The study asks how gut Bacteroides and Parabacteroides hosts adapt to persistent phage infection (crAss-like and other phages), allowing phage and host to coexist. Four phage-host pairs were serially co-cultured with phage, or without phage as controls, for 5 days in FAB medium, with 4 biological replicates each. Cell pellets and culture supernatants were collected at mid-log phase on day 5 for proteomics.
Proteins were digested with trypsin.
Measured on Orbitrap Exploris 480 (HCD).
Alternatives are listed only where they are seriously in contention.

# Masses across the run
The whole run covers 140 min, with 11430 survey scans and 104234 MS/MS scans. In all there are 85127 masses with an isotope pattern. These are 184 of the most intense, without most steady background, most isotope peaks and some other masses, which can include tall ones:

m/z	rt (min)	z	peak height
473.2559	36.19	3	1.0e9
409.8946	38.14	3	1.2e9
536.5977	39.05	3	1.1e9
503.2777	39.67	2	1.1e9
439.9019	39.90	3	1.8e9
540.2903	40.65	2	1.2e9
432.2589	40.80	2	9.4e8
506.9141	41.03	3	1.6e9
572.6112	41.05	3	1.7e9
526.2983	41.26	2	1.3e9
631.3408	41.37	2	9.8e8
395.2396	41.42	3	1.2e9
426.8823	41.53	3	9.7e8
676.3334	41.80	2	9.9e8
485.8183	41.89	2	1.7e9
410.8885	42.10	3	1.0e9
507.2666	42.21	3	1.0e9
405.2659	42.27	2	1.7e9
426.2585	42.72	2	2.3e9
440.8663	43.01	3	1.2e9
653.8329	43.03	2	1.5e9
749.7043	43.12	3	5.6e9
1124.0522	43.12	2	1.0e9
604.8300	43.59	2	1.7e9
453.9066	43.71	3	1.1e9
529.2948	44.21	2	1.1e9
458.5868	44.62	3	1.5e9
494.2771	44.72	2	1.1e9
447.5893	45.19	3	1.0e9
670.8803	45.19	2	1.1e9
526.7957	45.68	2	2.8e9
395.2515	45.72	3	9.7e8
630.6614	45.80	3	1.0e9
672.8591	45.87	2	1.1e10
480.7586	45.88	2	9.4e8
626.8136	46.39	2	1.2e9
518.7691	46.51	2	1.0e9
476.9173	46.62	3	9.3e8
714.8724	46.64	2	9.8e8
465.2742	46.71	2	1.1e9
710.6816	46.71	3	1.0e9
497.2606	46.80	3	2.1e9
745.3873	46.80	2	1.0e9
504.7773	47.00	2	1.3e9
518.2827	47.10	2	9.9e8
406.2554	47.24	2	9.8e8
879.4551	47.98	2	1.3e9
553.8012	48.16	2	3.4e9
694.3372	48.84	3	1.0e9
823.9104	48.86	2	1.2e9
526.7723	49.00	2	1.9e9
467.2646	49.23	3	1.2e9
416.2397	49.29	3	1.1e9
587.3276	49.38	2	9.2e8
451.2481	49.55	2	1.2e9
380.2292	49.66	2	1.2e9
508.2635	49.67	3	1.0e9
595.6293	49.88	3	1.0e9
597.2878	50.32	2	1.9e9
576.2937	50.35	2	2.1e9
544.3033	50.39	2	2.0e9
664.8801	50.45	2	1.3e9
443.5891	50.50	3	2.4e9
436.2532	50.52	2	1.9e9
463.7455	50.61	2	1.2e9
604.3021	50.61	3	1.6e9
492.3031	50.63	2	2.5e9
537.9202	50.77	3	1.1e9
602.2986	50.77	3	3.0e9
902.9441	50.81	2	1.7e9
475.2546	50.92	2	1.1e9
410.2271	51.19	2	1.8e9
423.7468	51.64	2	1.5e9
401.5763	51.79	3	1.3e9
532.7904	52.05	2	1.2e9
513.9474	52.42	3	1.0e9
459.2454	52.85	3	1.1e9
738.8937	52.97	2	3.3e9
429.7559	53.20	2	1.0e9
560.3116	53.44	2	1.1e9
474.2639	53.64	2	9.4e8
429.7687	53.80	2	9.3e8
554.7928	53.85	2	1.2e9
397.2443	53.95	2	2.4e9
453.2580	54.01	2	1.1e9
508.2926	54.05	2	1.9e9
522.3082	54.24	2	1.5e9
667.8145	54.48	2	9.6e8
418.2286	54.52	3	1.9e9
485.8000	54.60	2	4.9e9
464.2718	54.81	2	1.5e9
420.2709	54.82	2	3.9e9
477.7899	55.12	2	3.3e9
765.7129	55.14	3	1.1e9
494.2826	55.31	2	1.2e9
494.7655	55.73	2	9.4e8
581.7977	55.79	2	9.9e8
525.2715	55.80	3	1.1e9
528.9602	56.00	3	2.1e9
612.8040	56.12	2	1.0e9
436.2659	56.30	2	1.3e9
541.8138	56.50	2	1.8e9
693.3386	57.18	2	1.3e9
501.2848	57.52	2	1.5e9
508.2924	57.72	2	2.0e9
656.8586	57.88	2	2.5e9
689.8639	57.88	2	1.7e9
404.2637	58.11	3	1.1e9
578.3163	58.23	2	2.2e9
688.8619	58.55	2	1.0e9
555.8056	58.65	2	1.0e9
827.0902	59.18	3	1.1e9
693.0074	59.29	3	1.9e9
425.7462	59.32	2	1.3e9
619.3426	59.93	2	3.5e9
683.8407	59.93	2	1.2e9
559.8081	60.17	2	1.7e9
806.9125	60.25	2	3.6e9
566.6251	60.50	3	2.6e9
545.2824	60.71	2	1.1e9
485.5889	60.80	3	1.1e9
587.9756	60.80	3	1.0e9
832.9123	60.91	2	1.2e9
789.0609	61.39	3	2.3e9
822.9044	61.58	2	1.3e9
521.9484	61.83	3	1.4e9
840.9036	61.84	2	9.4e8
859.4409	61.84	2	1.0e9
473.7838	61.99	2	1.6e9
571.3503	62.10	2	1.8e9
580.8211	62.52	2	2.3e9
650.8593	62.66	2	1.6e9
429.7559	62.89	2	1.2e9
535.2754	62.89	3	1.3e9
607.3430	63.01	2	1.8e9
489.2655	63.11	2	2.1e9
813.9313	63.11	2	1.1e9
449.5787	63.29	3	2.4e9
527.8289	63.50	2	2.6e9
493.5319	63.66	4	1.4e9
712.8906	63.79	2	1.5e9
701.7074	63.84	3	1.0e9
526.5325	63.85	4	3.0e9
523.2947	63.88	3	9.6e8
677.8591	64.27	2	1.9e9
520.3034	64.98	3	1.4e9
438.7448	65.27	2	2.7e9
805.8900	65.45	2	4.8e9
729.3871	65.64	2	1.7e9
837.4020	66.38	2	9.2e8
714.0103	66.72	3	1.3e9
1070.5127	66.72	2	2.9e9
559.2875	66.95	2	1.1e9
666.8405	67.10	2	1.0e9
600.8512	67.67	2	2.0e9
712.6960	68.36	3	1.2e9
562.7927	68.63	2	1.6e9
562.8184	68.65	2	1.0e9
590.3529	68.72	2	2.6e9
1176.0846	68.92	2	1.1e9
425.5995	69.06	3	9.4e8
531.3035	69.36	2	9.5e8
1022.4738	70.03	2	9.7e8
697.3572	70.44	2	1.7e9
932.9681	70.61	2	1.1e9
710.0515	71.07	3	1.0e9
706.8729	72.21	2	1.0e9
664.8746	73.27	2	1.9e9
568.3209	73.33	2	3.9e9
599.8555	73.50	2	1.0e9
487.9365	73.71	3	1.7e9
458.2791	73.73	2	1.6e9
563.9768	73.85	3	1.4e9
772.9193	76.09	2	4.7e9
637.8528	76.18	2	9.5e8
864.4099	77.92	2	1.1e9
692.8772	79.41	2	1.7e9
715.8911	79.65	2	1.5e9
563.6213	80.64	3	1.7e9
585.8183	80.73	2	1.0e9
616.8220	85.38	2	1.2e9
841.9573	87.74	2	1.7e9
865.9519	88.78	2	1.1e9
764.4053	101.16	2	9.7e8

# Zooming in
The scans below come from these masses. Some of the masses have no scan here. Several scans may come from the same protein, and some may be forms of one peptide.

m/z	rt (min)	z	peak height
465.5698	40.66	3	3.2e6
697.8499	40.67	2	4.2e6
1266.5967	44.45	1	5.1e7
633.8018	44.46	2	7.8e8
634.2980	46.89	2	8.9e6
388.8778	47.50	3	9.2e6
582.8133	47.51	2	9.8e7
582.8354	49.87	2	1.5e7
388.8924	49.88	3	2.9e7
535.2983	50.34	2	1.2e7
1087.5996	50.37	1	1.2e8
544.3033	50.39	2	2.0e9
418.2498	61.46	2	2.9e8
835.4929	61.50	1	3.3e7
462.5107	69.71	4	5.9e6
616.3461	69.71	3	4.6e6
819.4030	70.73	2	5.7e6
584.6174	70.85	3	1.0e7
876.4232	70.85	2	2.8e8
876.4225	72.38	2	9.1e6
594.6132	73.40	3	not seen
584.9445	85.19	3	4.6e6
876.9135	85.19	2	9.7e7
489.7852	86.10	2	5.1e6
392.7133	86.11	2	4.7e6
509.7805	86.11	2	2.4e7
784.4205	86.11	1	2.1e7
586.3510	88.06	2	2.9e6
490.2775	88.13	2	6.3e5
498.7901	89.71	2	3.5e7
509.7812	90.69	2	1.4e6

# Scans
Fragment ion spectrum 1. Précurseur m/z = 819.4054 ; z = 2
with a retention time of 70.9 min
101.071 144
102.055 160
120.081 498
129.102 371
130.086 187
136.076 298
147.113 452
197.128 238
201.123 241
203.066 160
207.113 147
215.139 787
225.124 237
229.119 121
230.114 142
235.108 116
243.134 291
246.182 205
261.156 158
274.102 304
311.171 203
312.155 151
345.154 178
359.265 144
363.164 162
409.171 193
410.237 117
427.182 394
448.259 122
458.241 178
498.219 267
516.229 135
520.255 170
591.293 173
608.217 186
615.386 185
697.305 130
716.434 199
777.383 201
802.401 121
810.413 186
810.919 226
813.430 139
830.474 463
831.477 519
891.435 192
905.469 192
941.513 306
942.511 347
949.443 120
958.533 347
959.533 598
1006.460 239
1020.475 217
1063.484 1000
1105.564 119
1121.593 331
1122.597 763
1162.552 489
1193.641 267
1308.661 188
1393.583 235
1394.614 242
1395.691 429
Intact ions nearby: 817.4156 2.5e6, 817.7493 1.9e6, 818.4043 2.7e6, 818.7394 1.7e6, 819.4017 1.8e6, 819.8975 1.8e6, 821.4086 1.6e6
Interpreted peaks:
a2 101.071
imm(F) 120.081
y1-18 129.102
y1-17 130.086
y1 147.113
y2 261.156
b4-18 345.154
b4 363.164
b5-18 458.241
y4 520.255
y5 591.293
y9 949.443
y10 1006.460
y11 1063.484
y12 1162.552
Ranking:
#1 GAFSLVGGGDSVAC(cam)VNK [99%]

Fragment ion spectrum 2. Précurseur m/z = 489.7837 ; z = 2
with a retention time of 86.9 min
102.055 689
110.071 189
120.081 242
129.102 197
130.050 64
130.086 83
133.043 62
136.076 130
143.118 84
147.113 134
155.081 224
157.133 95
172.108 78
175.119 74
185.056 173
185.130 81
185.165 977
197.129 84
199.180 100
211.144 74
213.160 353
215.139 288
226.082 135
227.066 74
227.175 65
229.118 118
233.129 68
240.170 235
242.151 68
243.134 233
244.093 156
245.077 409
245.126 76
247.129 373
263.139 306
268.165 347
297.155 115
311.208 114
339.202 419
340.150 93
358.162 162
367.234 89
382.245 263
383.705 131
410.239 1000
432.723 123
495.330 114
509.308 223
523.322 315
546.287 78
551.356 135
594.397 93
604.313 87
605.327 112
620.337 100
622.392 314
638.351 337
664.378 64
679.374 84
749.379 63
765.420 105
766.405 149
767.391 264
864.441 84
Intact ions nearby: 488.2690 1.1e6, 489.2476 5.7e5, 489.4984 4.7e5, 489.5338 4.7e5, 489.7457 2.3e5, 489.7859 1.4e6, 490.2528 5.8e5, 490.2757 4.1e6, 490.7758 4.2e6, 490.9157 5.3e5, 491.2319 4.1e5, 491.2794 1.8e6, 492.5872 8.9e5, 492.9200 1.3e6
Interpreted peaks:
y1 130.050
a2 185.165
b2 213.160
y2-18 226.082
y2-17 227.066
int GIA 242.151
y2 244.093
int LPG 268.165
int PGIA 339.202
y3-17 340.150
b4 367.234
int PGIAA 410.239
int PGIAAI 523.322
b6 551.356
a7 594.397
b7 622.392
y8-17 749.379
y8 766.405
Ranking:
#1 VLPGIAAINE(-h2o) [90%]

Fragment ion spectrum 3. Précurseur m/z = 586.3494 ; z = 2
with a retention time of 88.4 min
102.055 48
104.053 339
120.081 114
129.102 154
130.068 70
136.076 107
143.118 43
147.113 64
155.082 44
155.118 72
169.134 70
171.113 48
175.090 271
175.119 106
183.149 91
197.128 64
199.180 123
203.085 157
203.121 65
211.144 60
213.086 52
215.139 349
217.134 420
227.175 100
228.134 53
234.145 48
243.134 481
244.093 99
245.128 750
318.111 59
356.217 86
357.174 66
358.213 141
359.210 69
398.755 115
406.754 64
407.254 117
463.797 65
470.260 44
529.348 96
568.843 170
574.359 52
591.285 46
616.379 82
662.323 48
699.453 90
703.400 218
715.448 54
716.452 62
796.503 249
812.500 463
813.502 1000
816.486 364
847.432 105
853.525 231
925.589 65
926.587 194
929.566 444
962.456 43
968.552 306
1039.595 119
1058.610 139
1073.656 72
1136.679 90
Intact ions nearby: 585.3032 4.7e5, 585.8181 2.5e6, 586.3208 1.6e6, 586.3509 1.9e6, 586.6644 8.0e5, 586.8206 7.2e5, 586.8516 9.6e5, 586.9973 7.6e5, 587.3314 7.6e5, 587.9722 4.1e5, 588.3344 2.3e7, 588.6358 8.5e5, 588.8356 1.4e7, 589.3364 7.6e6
Interpreted peaks:
imm(E) 102.055
y1-18 129.102
y1 147.113
a2 215.139
y2 234.145
b2 243.134
b3 356.217
int IEN 357.174
int IIEN 470.260
y5 574.359
y6 703.400
y7 816.486
y8 929.566
y9 1058.610
Ranking:
#1 IEIIENLLSK [99%]
Apparently also in the isolation window: MADGPLGGLLAR [z=2] - y1 175.119, b2 203.085, b3 318.111, y5 529.348, y7 699.453, y8 796.503, y9 853.525, y10 968.552, y11 1039.595

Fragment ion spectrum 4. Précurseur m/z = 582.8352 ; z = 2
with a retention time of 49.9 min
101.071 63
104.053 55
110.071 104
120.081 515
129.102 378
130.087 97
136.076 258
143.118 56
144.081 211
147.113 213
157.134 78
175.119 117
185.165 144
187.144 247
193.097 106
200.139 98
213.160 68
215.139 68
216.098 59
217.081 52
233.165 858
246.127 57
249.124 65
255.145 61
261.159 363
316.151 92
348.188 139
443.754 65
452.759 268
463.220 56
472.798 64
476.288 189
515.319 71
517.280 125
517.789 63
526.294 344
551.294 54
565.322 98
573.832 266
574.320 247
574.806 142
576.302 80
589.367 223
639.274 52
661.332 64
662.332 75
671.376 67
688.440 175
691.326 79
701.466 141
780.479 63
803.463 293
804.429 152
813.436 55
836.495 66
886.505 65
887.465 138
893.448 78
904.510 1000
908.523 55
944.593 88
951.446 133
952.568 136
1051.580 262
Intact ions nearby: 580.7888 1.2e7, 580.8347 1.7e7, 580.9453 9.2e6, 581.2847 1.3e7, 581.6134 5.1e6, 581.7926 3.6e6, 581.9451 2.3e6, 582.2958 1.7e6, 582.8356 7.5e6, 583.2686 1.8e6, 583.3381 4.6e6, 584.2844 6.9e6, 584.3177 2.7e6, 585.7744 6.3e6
Interpreted peaks:
imm(F) 120.081
y1-18 129.102
y1-17 130.087
y1 147.113
int VI-28 185.165
int VI 213.160
int TD 217.081
a2 233.165
int FT 249.124
b2 261.159
int TDV 316.151
y3 348.188
y8-18^2+ 443.754
y8^2+ 452.759
int FTDV 463.220
y4 476.288
y9^2+ 526.294
precursor-18^2+ 573.832
precursor-17^2+ 574.320
b5 576.302
y5 589.367
b6-18 671.376
y6 688.440
y7 803.463
y8-18 886.505
y8 904.510
y9 1051.580
Ranking:
#1 IFTDVIKNSK [99%]

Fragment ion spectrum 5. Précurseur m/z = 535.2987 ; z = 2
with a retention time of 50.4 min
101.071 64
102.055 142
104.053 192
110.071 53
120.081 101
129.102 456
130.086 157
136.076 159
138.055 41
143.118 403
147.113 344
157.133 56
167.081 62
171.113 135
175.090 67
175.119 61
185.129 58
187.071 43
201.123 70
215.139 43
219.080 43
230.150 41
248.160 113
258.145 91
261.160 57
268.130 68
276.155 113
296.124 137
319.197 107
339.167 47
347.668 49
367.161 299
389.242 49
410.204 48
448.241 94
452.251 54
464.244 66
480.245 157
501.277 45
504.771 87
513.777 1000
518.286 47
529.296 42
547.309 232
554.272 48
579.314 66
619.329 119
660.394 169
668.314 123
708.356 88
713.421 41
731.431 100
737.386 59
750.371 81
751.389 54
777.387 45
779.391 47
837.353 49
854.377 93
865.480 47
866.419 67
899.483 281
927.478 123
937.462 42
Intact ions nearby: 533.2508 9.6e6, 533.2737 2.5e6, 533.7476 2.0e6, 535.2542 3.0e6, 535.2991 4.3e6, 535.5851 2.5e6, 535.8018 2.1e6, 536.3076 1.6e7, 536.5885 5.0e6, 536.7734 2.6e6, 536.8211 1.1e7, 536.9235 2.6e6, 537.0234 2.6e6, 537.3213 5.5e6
Interpreted peaks:
imm(E) 102.055
y1-18 129.102
y1-17 130.086
a2 143.118
y1 147.113
b2 171.113
y2-18 230.150
y2 248.160
int VGE(-h2o) 268.130
y3 319.197
b4 339.167
b5 410.204
y4 448.241
y5-18 529.296
y5 547.309
y6 660.394
y7-18 713.421
y7 731.431
y9 899.483
Ranking:
#1 AVGE(-h2o)AIVEATK [85%]

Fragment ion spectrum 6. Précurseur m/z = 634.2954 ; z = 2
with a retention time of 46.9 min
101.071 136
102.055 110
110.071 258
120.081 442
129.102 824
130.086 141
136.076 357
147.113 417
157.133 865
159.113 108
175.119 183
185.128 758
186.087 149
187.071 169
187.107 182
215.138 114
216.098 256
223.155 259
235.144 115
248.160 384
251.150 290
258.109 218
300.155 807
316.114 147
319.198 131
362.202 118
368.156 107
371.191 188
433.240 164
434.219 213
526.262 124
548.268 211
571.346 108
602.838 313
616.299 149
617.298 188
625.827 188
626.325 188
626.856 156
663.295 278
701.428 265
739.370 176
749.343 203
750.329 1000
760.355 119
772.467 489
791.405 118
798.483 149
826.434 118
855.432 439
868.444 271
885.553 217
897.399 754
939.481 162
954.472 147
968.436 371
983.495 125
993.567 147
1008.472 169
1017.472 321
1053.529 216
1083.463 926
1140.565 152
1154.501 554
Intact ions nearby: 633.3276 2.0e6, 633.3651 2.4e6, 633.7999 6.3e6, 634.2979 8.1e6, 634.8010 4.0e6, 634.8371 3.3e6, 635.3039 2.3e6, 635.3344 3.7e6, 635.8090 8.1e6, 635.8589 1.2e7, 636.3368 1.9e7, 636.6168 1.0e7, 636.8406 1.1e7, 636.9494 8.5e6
Interpreted peaks:
imm(F) 120.081
y1-18 129.102
y1-17 130.086
y1 147.113
a2 157.133
b2 185.128
int AN 186.087
int AD 187.071
int NT 216.098
y2 248.160
int ADA 258.109
b3 300.155
y3 362.202
b4 371.191
y4 433.240
y5 548.268
y6 663.295
y7 750.329
y8 897.399
y9 968.436
y10 1083.463
y11 1154.501
Ranking:
#1 IADAFSN(deam)DANTK [98%]

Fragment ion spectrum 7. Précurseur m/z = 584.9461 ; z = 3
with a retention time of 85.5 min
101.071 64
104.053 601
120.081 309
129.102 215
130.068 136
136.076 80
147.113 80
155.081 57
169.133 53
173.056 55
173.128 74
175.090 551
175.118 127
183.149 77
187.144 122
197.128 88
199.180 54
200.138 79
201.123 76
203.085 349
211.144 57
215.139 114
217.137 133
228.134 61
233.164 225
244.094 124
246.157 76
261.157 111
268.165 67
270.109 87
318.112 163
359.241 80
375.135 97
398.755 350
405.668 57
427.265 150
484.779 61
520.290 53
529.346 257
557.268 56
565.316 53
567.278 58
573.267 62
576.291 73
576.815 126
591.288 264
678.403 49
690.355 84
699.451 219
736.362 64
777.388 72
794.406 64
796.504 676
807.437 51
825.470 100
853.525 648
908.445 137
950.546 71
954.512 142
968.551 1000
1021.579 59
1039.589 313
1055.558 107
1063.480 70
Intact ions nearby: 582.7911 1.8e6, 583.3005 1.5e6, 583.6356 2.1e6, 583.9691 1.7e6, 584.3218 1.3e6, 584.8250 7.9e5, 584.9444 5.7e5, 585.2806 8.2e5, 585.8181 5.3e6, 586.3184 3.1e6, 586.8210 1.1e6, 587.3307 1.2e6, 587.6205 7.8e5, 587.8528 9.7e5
Interpreted peaks:
imm(F) 120.081
y1-18 129.102
y1 147.113
b2 173.056
b3 244.094
y2 261.157
b6-18 573.267
b6 591.288
b7 690.355
y7 777.388
b12 1063.480
Ranking:
#1 N(deam)GAFSLVGGGDSVAC(cam)VNK [90%]

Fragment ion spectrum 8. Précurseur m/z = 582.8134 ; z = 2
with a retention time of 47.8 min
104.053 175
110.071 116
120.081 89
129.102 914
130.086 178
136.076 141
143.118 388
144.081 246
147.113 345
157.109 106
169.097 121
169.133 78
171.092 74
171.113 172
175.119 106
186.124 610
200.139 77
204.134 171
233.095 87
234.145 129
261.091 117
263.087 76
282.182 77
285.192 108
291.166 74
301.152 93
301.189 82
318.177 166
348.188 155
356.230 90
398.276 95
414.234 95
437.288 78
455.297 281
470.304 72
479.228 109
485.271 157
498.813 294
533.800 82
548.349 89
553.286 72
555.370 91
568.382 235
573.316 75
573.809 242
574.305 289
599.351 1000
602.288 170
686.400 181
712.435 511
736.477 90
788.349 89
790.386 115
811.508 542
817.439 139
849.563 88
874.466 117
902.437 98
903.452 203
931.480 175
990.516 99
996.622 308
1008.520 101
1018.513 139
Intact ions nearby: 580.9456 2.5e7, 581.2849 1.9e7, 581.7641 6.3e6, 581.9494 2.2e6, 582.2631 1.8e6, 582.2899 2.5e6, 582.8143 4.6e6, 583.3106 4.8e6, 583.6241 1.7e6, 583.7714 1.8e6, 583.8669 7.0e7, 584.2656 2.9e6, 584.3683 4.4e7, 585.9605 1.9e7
Interpreted peaks:
imm(M) 104.053
imm(F) 120.081
y1-18 129.102
y1-17 130.086
y1 147.113
y2 234.145
y3 291.166
y4 348.188
y5 479.228
b5 573.316
precursor-18^2+ 573.809
precursor-17^2+ 574.305
b6 686.400
b7 817.439
b8 874.466
b9 931.480
y10-18 990.516
y10 1008.520
b10 1018.513
Ranking:
#1 RPFTAIMGGSK [99%]

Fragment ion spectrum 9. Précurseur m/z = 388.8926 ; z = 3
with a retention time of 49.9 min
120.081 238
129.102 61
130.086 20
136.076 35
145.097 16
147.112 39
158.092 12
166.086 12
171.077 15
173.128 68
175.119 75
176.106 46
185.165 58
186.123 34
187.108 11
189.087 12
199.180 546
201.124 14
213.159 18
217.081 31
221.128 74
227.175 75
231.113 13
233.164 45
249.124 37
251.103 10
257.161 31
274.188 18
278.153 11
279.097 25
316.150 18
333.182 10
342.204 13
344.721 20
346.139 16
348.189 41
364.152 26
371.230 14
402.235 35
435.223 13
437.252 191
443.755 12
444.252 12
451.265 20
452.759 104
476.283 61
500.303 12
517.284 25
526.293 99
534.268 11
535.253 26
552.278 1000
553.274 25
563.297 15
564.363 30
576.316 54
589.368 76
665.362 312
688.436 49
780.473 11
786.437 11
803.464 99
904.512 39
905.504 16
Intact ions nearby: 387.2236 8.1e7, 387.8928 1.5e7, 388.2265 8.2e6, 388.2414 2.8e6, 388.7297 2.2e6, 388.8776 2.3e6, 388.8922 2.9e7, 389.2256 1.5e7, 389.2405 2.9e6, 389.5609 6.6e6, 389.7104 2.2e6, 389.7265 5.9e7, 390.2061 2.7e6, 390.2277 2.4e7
Same neutral mass as scan 4, at another charge and at about the same time. Recurring here: that scan's y3, y4, y5, y6, y7, y8, y8^2+ and y9^2+.
Interpreted peaks:
imm(F) 120.081
y1-18 129.102
y1-17 130.086
y1 147.112
y3-17^2+ 166.086
a2 233.164
int TDV 316.150
y6^2+ 344.721
int FTD-18 346.139
y3 348.189
int FTD 364.152
y7^2+ 402.235
y8-18^2+ 443.755
y8-18^2+ M+1 444.252
y8^2+ 452.759
y4 476.283
y9-18^2+ 517.284
y9^2+ 526.293
y5 589.368
y6 688.436
y7-17 786.437
y7 803.464
y8 904.512
Ranking:
#1 IFTDVIKNSK [99%]

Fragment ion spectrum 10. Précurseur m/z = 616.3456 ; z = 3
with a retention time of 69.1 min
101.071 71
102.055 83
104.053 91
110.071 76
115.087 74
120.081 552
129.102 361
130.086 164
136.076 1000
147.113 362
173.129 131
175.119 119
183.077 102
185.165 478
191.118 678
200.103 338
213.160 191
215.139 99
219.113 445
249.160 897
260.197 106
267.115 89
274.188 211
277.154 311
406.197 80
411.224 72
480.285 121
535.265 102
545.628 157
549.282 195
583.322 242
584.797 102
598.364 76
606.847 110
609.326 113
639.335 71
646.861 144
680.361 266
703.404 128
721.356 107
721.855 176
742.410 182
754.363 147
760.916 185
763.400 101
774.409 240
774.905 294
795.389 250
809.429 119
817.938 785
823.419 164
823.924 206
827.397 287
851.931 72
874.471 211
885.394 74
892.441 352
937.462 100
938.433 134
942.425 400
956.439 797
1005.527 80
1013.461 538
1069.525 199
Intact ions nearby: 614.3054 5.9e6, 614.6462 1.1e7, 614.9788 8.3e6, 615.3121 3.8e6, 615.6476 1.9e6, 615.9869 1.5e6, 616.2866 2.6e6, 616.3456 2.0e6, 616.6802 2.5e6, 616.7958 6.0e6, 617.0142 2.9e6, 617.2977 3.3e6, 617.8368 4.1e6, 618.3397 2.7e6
Interpreted peaks:
imm(M) 104.053
imm(F) 120.081
y1-18 129.102
y1-17 130.086
y1 147.113
a2 185.165
b2 213.160
y15^3+ 545.628
y16^3+ 583.322
y12^2+ 646.861
y13^2+ 703.404
y14^2+ 760.916
y15-17^2+ 809.429
y15^2+ 817.938
Ranking:
#1 VLNDIKRPFTAIMGGSK [90%]
Apparently also in the isolation window: YLEM(ox)AEGYIK [z=2] - y2 260.197, b2 277.154, b3 406.197, y4 480.285, y5 609.326, y6 680.361, y7 827.397, y8 956.439, y9 1069.525

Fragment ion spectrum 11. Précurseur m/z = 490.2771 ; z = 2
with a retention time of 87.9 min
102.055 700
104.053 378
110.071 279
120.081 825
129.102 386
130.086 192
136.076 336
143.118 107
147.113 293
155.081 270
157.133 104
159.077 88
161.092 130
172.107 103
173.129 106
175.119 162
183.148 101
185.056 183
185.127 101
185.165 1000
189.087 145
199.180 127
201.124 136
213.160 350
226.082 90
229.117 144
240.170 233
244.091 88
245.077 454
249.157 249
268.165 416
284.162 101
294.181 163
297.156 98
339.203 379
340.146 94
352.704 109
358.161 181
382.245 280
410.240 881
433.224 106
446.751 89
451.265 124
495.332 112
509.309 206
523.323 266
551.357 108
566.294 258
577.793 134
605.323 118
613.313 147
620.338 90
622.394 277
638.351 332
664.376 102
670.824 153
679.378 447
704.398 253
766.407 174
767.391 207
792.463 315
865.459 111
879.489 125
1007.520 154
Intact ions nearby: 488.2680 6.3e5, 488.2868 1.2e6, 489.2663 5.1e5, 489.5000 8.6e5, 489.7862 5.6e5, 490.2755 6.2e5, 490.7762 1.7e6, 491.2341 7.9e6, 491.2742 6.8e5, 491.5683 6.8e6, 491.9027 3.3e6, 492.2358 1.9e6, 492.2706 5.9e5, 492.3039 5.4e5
Relative to scan 2, this peptide measures about 0.99 Da heavier. The peaks in common include that scan's b2, b6 and b7. Moved by the same mass: scan 2's y2 to 245.077, y8 to 767.391.
Interpreted peaks:
imm(E) 102.055
a2 185.165
b2 213.160
y2 245.077
y3-18 340.146
y3 358.161
b6 551.357
y6 613.313
b7 622.394
y8 767.391
Ranking:
#1 VLPGIAAIN(-nh3)E [60%]
#2 DEILKSFK [10%]

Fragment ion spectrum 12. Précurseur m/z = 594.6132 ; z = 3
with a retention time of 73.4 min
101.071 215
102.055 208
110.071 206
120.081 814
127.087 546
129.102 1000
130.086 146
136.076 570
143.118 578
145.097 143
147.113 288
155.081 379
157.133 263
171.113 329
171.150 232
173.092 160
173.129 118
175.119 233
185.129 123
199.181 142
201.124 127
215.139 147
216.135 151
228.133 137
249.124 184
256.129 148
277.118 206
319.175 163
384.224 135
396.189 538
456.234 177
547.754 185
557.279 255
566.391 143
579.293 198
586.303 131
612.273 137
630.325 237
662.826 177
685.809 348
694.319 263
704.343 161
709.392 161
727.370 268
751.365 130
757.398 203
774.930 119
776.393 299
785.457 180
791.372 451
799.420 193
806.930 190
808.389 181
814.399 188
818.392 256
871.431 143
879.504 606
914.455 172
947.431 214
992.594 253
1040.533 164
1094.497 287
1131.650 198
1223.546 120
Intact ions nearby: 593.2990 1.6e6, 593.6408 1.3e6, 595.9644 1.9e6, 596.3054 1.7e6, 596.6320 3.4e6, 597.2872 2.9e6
Interpreted peaks:
imm(E) 102.055
imm(H) 110.071
imm(F) 120.081
a2 127.087
b2 155.081
y1 175.119
a3 228.133
b3 256.129
y3 319.175
y4 456.234
y9^2+ 547.754
y5 557.279
y10^2+ 612.273
y11^2+ 685.809
y6 704.343
y7 818.392
y8 947.431
y9 1094.497
y10 1223.546
Ranking:
#1 GPTGVFEFENFTHGSR [99%]

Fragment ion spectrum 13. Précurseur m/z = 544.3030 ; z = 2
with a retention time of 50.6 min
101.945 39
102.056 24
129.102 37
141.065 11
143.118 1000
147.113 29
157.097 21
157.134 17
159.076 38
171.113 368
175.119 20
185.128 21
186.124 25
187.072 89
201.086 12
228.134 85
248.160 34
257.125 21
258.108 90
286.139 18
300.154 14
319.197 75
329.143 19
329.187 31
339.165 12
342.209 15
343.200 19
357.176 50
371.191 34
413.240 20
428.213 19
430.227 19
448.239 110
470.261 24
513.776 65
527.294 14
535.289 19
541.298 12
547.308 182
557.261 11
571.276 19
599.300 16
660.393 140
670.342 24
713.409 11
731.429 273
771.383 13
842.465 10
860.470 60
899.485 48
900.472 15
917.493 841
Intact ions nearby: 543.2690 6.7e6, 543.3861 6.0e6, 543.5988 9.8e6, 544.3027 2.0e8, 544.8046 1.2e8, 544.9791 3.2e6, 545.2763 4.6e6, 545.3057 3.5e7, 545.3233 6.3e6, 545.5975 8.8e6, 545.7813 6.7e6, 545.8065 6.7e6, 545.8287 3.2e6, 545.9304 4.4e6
Against scan 5, the neutral mass is about 18.01 Da heavier. The peaks in common include scan 5's b2, y1, y2, y3, y4, y5, y6 and y7. Shifted by that mass: that scan's b4 to 357.176, b5 to 428.213, y9 to 917.493.
Interpreted peaks:
imm(E) 102.056
y1-18 129.102
a2 143.118
y1 147.113
int VG 157.097
int AI-28 157.134
int GE-28 159.076
b2 171.113
int AI 185.128
int GE 187.072
int EA 201.086
b3 228.134
y2 248.160
int GEA 258.108
int VGE 286.139
int VEA 300.154
y3 319.197
b4-18 339.165
b4 357.176
int GEAI 371.191
int EAIV 413.240
b5 428.213
y4-18 430.227
y4 448.239
b6 541.298
y5 547.308
y6 660.393
y7 731.429
y8-18 842.465
y8 860.470
y9-18 899.485
y9-17 900.472
y9 917.493
Ranking:
#1 AVGEAIVEATK [99%]

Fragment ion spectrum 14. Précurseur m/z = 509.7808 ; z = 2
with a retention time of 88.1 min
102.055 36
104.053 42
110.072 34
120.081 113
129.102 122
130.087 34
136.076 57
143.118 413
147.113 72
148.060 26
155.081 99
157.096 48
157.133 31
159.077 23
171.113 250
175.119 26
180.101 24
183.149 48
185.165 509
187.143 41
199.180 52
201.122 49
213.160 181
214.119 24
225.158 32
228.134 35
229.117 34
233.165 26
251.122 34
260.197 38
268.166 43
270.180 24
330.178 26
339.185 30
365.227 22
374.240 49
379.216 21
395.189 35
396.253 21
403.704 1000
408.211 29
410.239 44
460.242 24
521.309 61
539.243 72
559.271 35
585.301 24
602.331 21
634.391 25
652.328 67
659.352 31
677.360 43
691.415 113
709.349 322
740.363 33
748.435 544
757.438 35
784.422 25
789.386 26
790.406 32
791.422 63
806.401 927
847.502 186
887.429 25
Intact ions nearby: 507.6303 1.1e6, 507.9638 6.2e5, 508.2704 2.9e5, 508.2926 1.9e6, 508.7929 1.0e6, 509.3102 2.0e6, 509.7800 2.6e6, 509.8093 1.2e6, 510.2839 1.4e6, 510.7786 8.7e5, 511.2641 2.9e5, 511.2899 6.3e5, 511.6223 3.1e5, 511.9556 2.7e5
Interpreted peaks:
a2 185.165
b2 213.160
int LPG 268.166
int PGIAA 410.239
y5 539.243
y6 652.328
y7 709.349
y8 806.401
Ranking:
#1 VLPGIAAINE with a sodium ion in place of a proton (+21.982 Da) (unlocalised) [40%]

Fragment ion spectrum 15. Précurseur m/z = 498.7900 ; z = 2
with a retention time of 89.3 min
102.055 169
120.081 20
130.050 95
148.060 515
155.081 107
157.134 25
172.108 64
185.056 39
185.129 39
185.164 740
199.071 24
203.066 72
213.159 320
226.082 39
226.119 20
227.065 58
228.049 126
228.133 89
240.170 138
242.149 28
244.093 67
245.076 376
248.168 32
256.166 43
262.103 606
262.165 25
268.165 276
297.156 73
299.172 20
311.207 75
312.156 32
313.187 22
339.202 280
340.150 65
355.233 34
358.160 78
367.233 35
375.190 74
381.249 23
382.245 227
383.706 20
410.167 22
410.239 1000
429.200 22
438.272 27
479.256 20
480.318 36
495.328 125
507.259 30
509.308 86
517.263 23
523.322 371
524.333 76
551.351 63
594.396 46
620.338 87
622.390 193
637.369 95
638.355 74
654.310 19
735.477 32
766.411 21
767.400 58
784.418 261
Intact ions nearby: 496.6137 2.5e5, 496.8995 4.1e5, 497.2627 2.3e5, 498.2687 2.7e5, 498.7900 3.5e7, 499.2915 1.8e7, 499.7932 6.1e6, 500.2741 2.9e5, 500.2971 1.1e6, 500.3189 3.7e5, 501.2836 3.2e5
Against scan 2, this peptide measures about 18.01 Da heavier. Shared peaks include that scan's b2, b4, b6 and b7. Moved by the same mass: that scan's y1 to 148.060, y2 to 262.103, y8 to 784.418.
Interpreted peaks:
imm(E) 102.055
y1-18 130.050
y1 148.060
int PG 155.081
int IA-28 157.134
int IA 185.129
a2 185.164
b2 213.159
int IN 228.133
int GIA 242.149
y2-18 244.093
y2-17 245.076
int IAA 256.166
y2 262.103
int LPG 268.165
int AIN 299.172
int GIAA 313.187
int PGIA 339.202
y3-17 358.160
b4 367.233
y3 375.190
int LPGI 381.249
int PGIAA 410.239
y4-17 429.200
b5 480.318
y5 517.263
int PGIAAI 523.322
b6 551.351
a7 594.396
b7 622.390
b8 735.477
y8-18 766.411
y8 784.418
Ranking:
#1 VLPGIAAINE [99%]

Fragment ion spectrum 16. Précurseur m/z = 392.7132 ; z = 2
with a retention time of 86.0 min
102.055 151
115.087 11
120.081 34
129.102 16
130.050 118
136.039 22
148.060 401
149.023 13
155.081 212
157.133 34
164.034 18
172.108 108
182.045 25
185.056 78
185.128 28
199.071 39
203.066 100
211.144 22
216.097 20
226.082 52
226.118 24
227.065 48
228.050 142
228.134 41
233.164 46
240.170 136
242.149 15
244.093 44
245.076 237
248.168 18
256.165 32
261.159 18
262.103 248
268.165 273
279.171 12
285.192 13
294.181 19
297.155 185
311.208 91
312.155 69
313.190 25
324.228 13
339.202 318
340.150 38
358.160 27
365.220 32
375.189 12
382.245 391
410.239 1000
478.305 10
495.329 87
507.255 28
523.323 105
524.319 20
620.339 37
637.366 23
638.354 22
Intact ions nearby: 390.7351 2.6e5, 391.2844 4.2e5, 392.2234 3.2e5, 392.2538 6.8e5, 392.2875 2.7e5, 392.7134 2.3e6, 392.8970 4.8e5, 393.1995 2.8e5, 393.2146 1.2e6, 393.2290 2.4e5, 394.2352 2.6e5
Relative to scan 15, the neutral mass is about 212.15 Da lighter. The peaks in common include scan 15's y1, y2 and y3. Shifted by that mass: that scan's b4 to 155.081 (b2 here), b5 to 268.165 (b3 here), b6 to 339.202 (b4 here), b7 to 410.239 (b5 here), b8 to 523.323 (b6 here).
Interpreted peaks:
imm(E) 102.055
y1-18 130.050
y1 148.060
b2 155.081
int IA-28 157.133
int IA 185.128
int IN 228.134
a3 240.170
int GIA 242.149
y2-18 244.093
y2-17 245.076
int IAA 256.165
y2 262.103
b3 268.165
a4 311.208
b4 339.202
y3-17 358.160
y3 375.189
a5 382.245
b5 410.239
a6 495.329
b6 523.323
b7-17 620.339
b7 637.366
Ranking:
#1 PGIAAINE [99%]

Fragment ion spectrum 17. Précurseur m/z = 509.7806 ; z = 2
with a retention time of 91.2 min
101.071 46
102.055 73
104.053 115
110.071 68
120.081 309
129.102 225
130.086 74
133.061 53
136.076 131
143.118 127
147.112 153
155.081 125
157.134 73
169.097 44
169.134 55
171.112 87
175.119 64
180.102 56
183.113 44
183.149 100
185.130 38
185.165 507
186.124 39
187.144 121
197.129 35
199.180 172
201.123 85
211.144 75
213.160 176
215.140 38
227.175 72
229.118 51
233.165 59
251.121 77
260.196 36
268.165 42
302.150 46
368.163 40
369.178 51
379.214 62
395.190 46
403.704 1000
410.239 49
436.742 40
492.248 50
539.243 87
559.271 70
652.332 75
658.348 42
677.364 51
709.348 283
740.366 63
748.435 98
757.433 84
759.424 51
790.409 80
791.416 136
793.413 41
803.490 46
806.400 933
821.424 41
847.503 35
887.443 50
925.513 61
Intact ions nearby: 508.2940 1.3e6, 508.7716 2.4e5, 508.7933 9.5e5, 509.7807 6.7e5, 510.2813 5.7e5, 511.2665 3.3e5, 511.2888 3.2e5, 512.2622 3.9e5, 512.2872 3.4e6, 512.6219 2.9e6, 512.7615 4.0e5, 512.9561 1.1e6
Interpreted peaks:
a2 185.165
b2 213.160
int LPG 268.165
int PGIAA 410.239
y5 539.243
y6 652.332
y7 709.348
y8 806.400
Ranking:
#1 VLPGIAAINE, carrying a sodium ion in place of a proton (+21.982 Da) at an undetermined site [40%]

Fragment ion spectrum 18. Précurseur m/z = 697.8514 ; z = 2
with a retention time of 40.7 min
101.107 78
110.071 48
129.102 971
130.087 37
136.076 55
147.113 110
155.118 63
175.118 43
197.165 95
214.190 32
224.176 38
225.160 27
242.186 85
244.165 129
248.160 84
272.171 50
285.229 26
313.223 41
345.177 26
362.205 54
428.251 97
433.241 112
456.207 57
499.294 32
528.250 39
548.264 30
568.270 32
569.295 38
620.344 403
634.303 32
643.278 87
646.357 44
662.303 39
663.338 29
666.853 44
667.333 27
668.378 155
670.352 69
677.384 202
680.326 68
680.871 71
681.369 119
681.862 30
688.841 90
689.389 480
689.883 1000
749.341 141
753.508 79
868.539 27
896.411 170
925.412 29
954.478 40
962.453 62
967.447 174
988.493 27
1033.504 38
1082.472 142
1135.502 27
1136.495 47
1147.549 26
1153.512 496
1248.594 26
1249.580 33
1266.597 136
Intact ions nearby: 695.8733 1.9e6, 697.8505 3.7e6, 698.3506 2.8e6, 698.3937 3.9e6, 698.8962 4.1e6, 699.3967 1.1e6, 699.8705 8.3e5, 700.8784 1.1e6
Compared with scan 6, the neutral mass is about 127.11 Da heavier. Recurring here: scan 6's y1, y2, y3, y4 and y5.
Interpreted peaks:
a1 101.107
y1-18 129.102
y1-17 130.087
y1 147.113
a2 214.190
b2-18 224.176
b2-17 225.160
b2 242.186
y2 248.160
a3 285.229
b3 313.223
y3-17 345.177
y3 362.205
b4 428.251
y4 433.241
b5 499.294
y5 548.264
b6 646.357
y6 662.303
precursor-18^2+ 688.841
y7 749.341
y8 896.411
b9 962.453
y9 967.447
b10 1033.504
y10 1082.472
y11-18 1135.502
y11-17 1136.495
b11 1147.549
y11 1153.512
b12 1248.594
y12-17 1249.580
y12 1266.597
Ranking:
#1 KIADAFSNDANTK [99%]

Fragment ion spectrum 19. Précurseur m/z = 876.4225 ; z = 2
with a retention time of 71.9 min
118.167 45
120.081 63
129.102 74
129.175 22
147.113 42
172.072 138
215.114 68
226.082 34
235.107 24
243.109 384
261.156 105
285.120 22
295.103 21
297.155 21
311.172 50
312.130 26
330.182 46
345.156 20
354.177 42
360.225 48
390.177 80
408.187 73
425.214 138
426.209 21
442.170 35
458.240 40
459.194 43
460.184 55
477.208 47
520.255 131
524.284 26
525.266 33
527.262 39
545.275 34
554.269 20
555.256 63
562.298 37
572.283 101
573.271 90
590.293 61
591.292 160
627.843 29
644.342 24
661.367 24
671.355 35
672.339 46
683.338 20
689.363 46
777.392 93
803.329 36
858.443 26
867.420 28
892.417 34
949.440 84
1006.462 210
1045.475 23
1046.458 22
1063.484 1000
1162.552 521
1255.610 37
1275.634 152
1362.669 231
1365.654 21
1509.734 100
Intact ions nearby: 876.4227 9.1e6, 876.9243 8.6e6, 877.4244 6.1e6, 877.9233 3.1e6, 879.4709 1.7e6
Compared with scan 7, this peptide measures about 0.99 Da lighter. Recurring here: that scan's y1, y2 and y7. Moved by the same mass: that scan's b2 to 172.072, b3 to 243.109, b6 to 590.293, b7 to 689.363.
Interpreted peaks:
imm(F) 120.081
y1-18 129.102
y1 147.113
b2 172.072
a3 215.114
b3-17 226.082
int FS 235.107
b3 243.109
y2 261.156
y3 360.225
b4 390.177
b5-18 459.194
b5-17 460.184
b5 477.208
y4 520.255
a6 562.298
b6-18 572.283
b6-17 573.271
b6 590.293
y5 591.292
a7 661.367
b7-18 671.355
b7-17 672.339
b7 689.363
y7 777.392
precursor-18^2+ 867.420
y8 892.417
y9 949.440
y10 1006.462
y11-17 1046.458
y11 1063.484
y12 1162.552
y13 1275.634
y14 1362.669
y15 1509.734
Ranking:
#1 NGAFSLVGGGDSVAC(cam)VNK [99%]

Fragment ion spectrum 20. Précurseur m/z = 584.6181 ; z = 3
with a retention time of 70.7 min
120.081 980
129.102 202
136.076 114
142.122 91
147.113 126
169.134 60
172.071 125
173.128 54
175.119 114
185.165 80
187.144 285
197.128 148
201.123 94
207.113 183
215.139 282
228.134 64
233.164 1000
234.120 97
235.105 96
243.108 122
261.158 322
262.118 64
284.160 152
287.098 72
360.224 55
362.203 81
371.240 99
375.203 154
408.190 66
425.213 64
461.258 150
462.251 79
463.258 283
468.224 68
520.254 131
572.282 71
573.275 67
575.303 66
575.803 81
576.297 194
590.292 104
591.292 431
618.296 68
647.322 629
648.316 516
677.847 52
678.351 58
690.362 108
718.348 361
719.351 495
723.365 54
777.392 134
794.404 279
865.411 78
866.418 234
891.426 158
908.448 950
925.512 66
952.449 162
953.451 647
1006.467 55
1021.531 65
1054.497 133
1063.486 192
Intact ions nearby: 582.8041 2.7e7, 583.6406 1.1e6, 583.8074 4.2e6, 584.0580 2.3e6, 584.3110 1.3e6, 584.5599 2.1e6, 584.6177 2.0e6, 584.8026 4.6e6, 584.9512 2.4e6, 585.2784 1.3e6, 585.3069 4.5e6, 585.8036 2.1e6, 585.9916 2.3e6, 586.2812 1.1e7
Same neutral mass as scan 19, at another charge. Recurring here: that scan's y1, y2, y3, y4, y5, y7, y10 and y11.
Interpreted peaks:
imm(F) 120.081
y1-18 129.102
y1 147.113
b2 172.071
b3 243.108
y2 261.158
int GGGD 287.098
y3 360.224
y4 520.254
b6-18 572.282
b6 590.292
y5 591.292
y6 690.362
y7 777.392
y10 1006.467
y11 1063.486
Ranking:
#1 NGAFSLVGGGDSVAC(cam)VNK [99%]
Apparently also in the isolation window: FINFADVQSK [z=2] - y3 362.203, b3 375.203, y5 576.297, y7 794.404, y8 908.448, y9 1021.531

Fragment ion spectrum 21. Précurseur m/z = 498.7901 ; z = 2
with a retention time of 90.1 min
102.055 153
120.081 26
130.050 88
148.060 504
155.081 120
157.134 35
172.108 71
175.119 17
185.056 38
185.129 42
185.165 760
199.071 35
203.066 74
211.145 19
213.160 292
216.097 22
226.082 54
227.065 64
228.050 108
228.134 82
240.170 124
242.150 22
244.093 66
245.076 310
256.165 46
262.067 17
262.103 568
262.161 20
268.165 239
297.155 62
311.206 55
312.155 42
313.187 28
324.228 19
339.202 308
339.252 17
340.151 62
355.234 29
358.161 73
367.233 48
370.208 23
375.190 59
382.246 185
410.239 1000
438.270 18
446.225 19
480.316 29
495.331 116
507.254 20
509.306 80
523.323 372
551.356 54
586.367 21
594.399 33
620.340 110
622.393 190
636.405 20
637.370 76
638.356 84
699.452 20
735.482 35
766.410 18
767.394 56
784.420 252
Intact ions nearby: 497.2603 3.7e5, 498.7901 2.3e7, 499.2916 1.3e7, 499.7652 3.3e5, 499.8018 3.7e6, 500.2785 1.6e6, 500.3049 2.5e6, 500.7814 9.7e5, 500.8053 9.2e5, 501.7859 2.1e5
Same precursor as scan 15. Shared peaks include scan 15's b5, b6, b7, b8, y1, y2, y3 and y8.
Interpreted peaks:
imm(E) 102.055
y1-18 130.050
y1 148.060
int PG 155.081
int IA-28 157.134
int IA 185.129
a2 185.165
int LP 211.145
b2 213.160
int IN 228.134
int GIA 242.150
y2-18 244.093
y2-17 245.076
int IAA 256.165
y2 262.103
int LPG 268.165
int GIAA 313.187
int PGIA 339.202
y3-17 358.161
b4 367.233
int AAIN 370.208
y3 375.190
int PGIAA 410.239
y4 446.225
b5 480.316
int PGIAAI 523.323
b6 551.356
a7 594.399
b7 622.393
b8 735.482
y8-18 766.410
y8-17 767.394
y8 784.420
Ranking:
#1 VLPGIAAINE [99%]

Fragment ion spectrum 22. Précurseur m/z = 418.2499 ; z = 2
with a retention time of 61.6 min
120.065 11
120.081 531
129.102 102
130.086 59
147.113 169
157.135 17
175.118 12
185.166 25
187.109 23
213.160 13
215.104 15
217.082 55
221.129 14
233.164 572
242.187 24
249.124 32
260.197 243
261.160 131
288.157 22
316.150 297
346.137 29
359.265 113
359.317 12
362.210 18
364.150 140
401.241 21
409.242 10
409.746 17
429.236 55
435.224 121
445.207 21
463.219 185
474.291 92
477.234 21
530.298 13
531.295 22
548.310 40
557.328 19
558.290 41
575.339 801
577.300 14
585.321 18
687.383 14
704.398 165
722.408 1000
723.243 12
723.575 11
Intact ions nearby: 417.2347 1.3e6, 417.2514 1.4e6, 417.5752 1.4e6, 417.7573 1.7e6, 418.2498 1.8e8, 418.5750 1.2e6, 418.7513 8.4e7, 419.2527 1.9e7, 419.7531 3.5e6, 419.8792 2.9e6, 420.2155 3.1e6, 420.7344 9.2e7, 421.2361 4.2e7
Compared with scan 4, the neutral mass is about 329.17 Da lighter. Shared peaks include that scan's b2 and y1. Moved by the same mass: that scan's y5 to 260.197 (y2 here), y6 to 359.265 (y3 here), y7 to 474.291 (y4 here), y8 to 575.339 (y5 here), y9 to 722.408 (y6 here).
Interpreted peaks:
imm(F) 120.081
y1-18 129.102
y1-17 130.086
y1 147.113
int VI-28 185.166
int DV-28 187.109
int VI 213.160
int DV 215.104
int TD 217.082
int FT-28 221.129
a2 233.164
y2-18 242.187
int FT 249.124
y2 260.197
b2 261.160
int TDV 316.150
int FTD-18 346.137
y3 359.265
b3 362.210
int FTD 364.150
precursor-18^2+ 409.242
int TDVI 429.236
int FTDV 463.219
y4 474.291
b4 477.234
y5-18 557.328
b5-18 558.290
y5 575.339
y6-18 704.398
y6 722.408
Ranking:
#1 IFTDVIK [99%]

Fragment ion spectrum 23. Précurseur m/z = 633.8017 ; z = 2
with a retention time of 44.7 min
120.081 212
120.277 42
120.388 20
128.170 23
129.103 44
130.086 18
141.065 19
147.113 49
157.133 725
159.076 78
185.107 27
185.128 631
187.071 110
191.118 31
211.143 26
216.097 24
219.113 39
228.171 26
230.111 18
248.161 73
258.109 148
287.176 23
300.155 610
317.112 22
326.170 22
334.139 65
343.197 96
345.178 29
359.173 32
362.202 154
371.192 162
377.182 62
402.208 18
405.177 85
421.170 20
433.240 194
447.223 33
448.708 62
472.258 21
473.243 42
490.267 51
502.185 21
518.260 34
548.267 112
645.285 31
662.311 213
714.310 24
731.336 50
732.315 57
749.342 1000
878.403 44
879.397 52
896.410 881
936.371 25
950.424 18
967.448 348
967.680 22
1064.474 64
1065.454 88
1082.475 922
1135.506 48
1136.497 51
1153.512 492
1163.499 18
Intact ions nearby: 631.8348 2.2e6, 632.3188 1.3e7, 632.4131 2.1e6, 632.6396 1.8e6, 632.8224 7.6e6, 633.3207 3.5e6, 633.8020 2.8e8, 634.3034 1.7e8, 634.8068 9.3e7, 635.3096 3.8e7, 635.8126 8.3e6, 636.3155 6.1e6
Against scan 6, this peptide measures about 0.99 Da lighter. The peaks in common include scan 6's b2, b3, b4, y1, y2, y3, y4 and y5. Shifted by that mass: that scan's y6 to 662.311, y7 to 749.342, y8 to 896.410, y9 to 967.448, y10 to 1082.475.
Interpreted peaks:
imm(F) 120.081
y1-18 129.103
y1-17 130.086
y1 147.113
a2 157.133
int AD-28 159.076
b2 185.128
int AD 187.071
int AF-28 191.118
int NT 216.097
int AF 219.113
y2 248.161
int ADA 258.109
b3 300.155
int SND 317.112
int DAF 334.139
a4 343.197
y3-17 345.178
y3 362.202
b4 371.192
int ADAF 405.177
int DAFS 421.170
y4 433.240
y8^2+ 448.708
a5 490.267
b5 518.260
y5 548.267
y6-17 645.285
y6 662.311
y7-18 731.336
y7-17 732.315
y7 749.342
y8-18 878.403
y8 896.410
y9-17 950.424
y9 967.448
y10-17 1065.454
y10 1082.475
y11-18 1135.506
y11 1153.512
Ranking:
#1 IADAFSNDANTK [99%]

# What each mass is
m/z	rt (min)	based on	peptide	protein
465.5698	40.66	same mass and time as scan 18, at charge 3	KIADAFSNDANTK	pgk
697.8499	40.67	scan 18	KIADAFSNDANTK	pgk
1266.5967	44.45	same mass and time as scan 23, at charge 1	IADAFSNDANTK	pgk
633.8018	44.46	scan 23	IADAFSNDANTK	pgk
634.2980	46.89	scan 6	IADAFSN(deam)DANTK	pgk
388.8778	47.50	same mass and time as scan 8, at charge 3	RPFTAIMGGSK	pgk
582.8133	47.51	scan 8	RPFTAIMGGSK	pgk
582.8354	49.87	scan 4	IFTDVIKNSK	pgk
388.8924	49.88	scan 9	IFTDVIKNSK	pgk
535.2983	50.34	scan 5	AVGE(-h2o)AIVEATK	pgk
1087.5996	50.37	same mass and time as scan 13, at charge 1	AVGEAIVEATK	pgk
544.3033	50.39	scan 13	AVGEAIVEATK	pgk
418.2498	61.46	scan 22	IFTDVIK	pgk
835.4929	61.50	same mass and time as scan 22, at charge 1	IFTDVIK	pgk
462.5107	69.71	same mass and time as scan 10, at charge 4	VLNDIKRPFTAIMGGSK	pgk
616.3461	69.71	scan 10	VLNDIKRPFTAIMGGSK	pgk
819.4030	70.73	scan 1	GAFSLVGGGDSVAC(cam)VNK	pgk
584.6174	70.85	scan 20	NGAFSLVGGGDSVAC(cam)VNK	pgk
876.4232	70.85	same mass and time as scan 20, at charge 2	NGAFSLVGGGDSVAC(cam)VNK	pgk
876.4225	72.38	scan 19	NGAFSLVGGGDSVAC(cam)VNK	pgk
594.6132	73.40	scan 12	GPTGVFEFENFTHGSR	pgk
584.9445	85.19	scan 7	N(deam)GAFSLVGGGDSVAC(cam)VNK	pgk
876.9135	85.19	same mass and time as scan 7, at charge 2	N(deam)GAFSLVGGGDSVAC(cam)VNK	pgk
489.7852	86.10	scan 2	VLPGIAAINE(-h2o)	pgk
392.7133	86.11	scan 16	PGIAAINE	pgk
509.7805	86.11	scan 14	VLPGIAAINE + a sodium ion in place of a proton (+21.982 Da) (site open) (only a guess)	pgk, if the peptide is right
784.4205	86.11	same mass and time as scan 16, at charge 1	PGIAAINE	pgk
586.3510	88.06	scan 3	IEIIENLLSK	pgk
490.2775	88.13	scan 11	VLPGIAAIN(-nh3)E (uncertain)	pgk, if the peptide is right
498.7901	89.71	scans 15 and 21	VLPGIAAINE	pgk
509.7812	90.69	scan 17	VLPGIAAINE, carrying a sodium ion in place of a proton (+21.982 Da) at an undetermined site (only a guess)	pgk, if the peptide is right

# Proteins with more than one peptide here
- Scans 1, 2, 3, 4, 5, 6, 7, 8, 9, 10, 12, 13, 15, 16, 18, 19, 20, 21, 22 and 23: 13 peptides of Phosphoglycerate kinase (pgk, A0A412Y6J1, Bacteroides intestinalis). These scans cover residues 205-221, 226-235, 291-303, 326-335, 341-385 and 410-419 of its 419 residues. Scans 11, 14 and 17 may belong here too.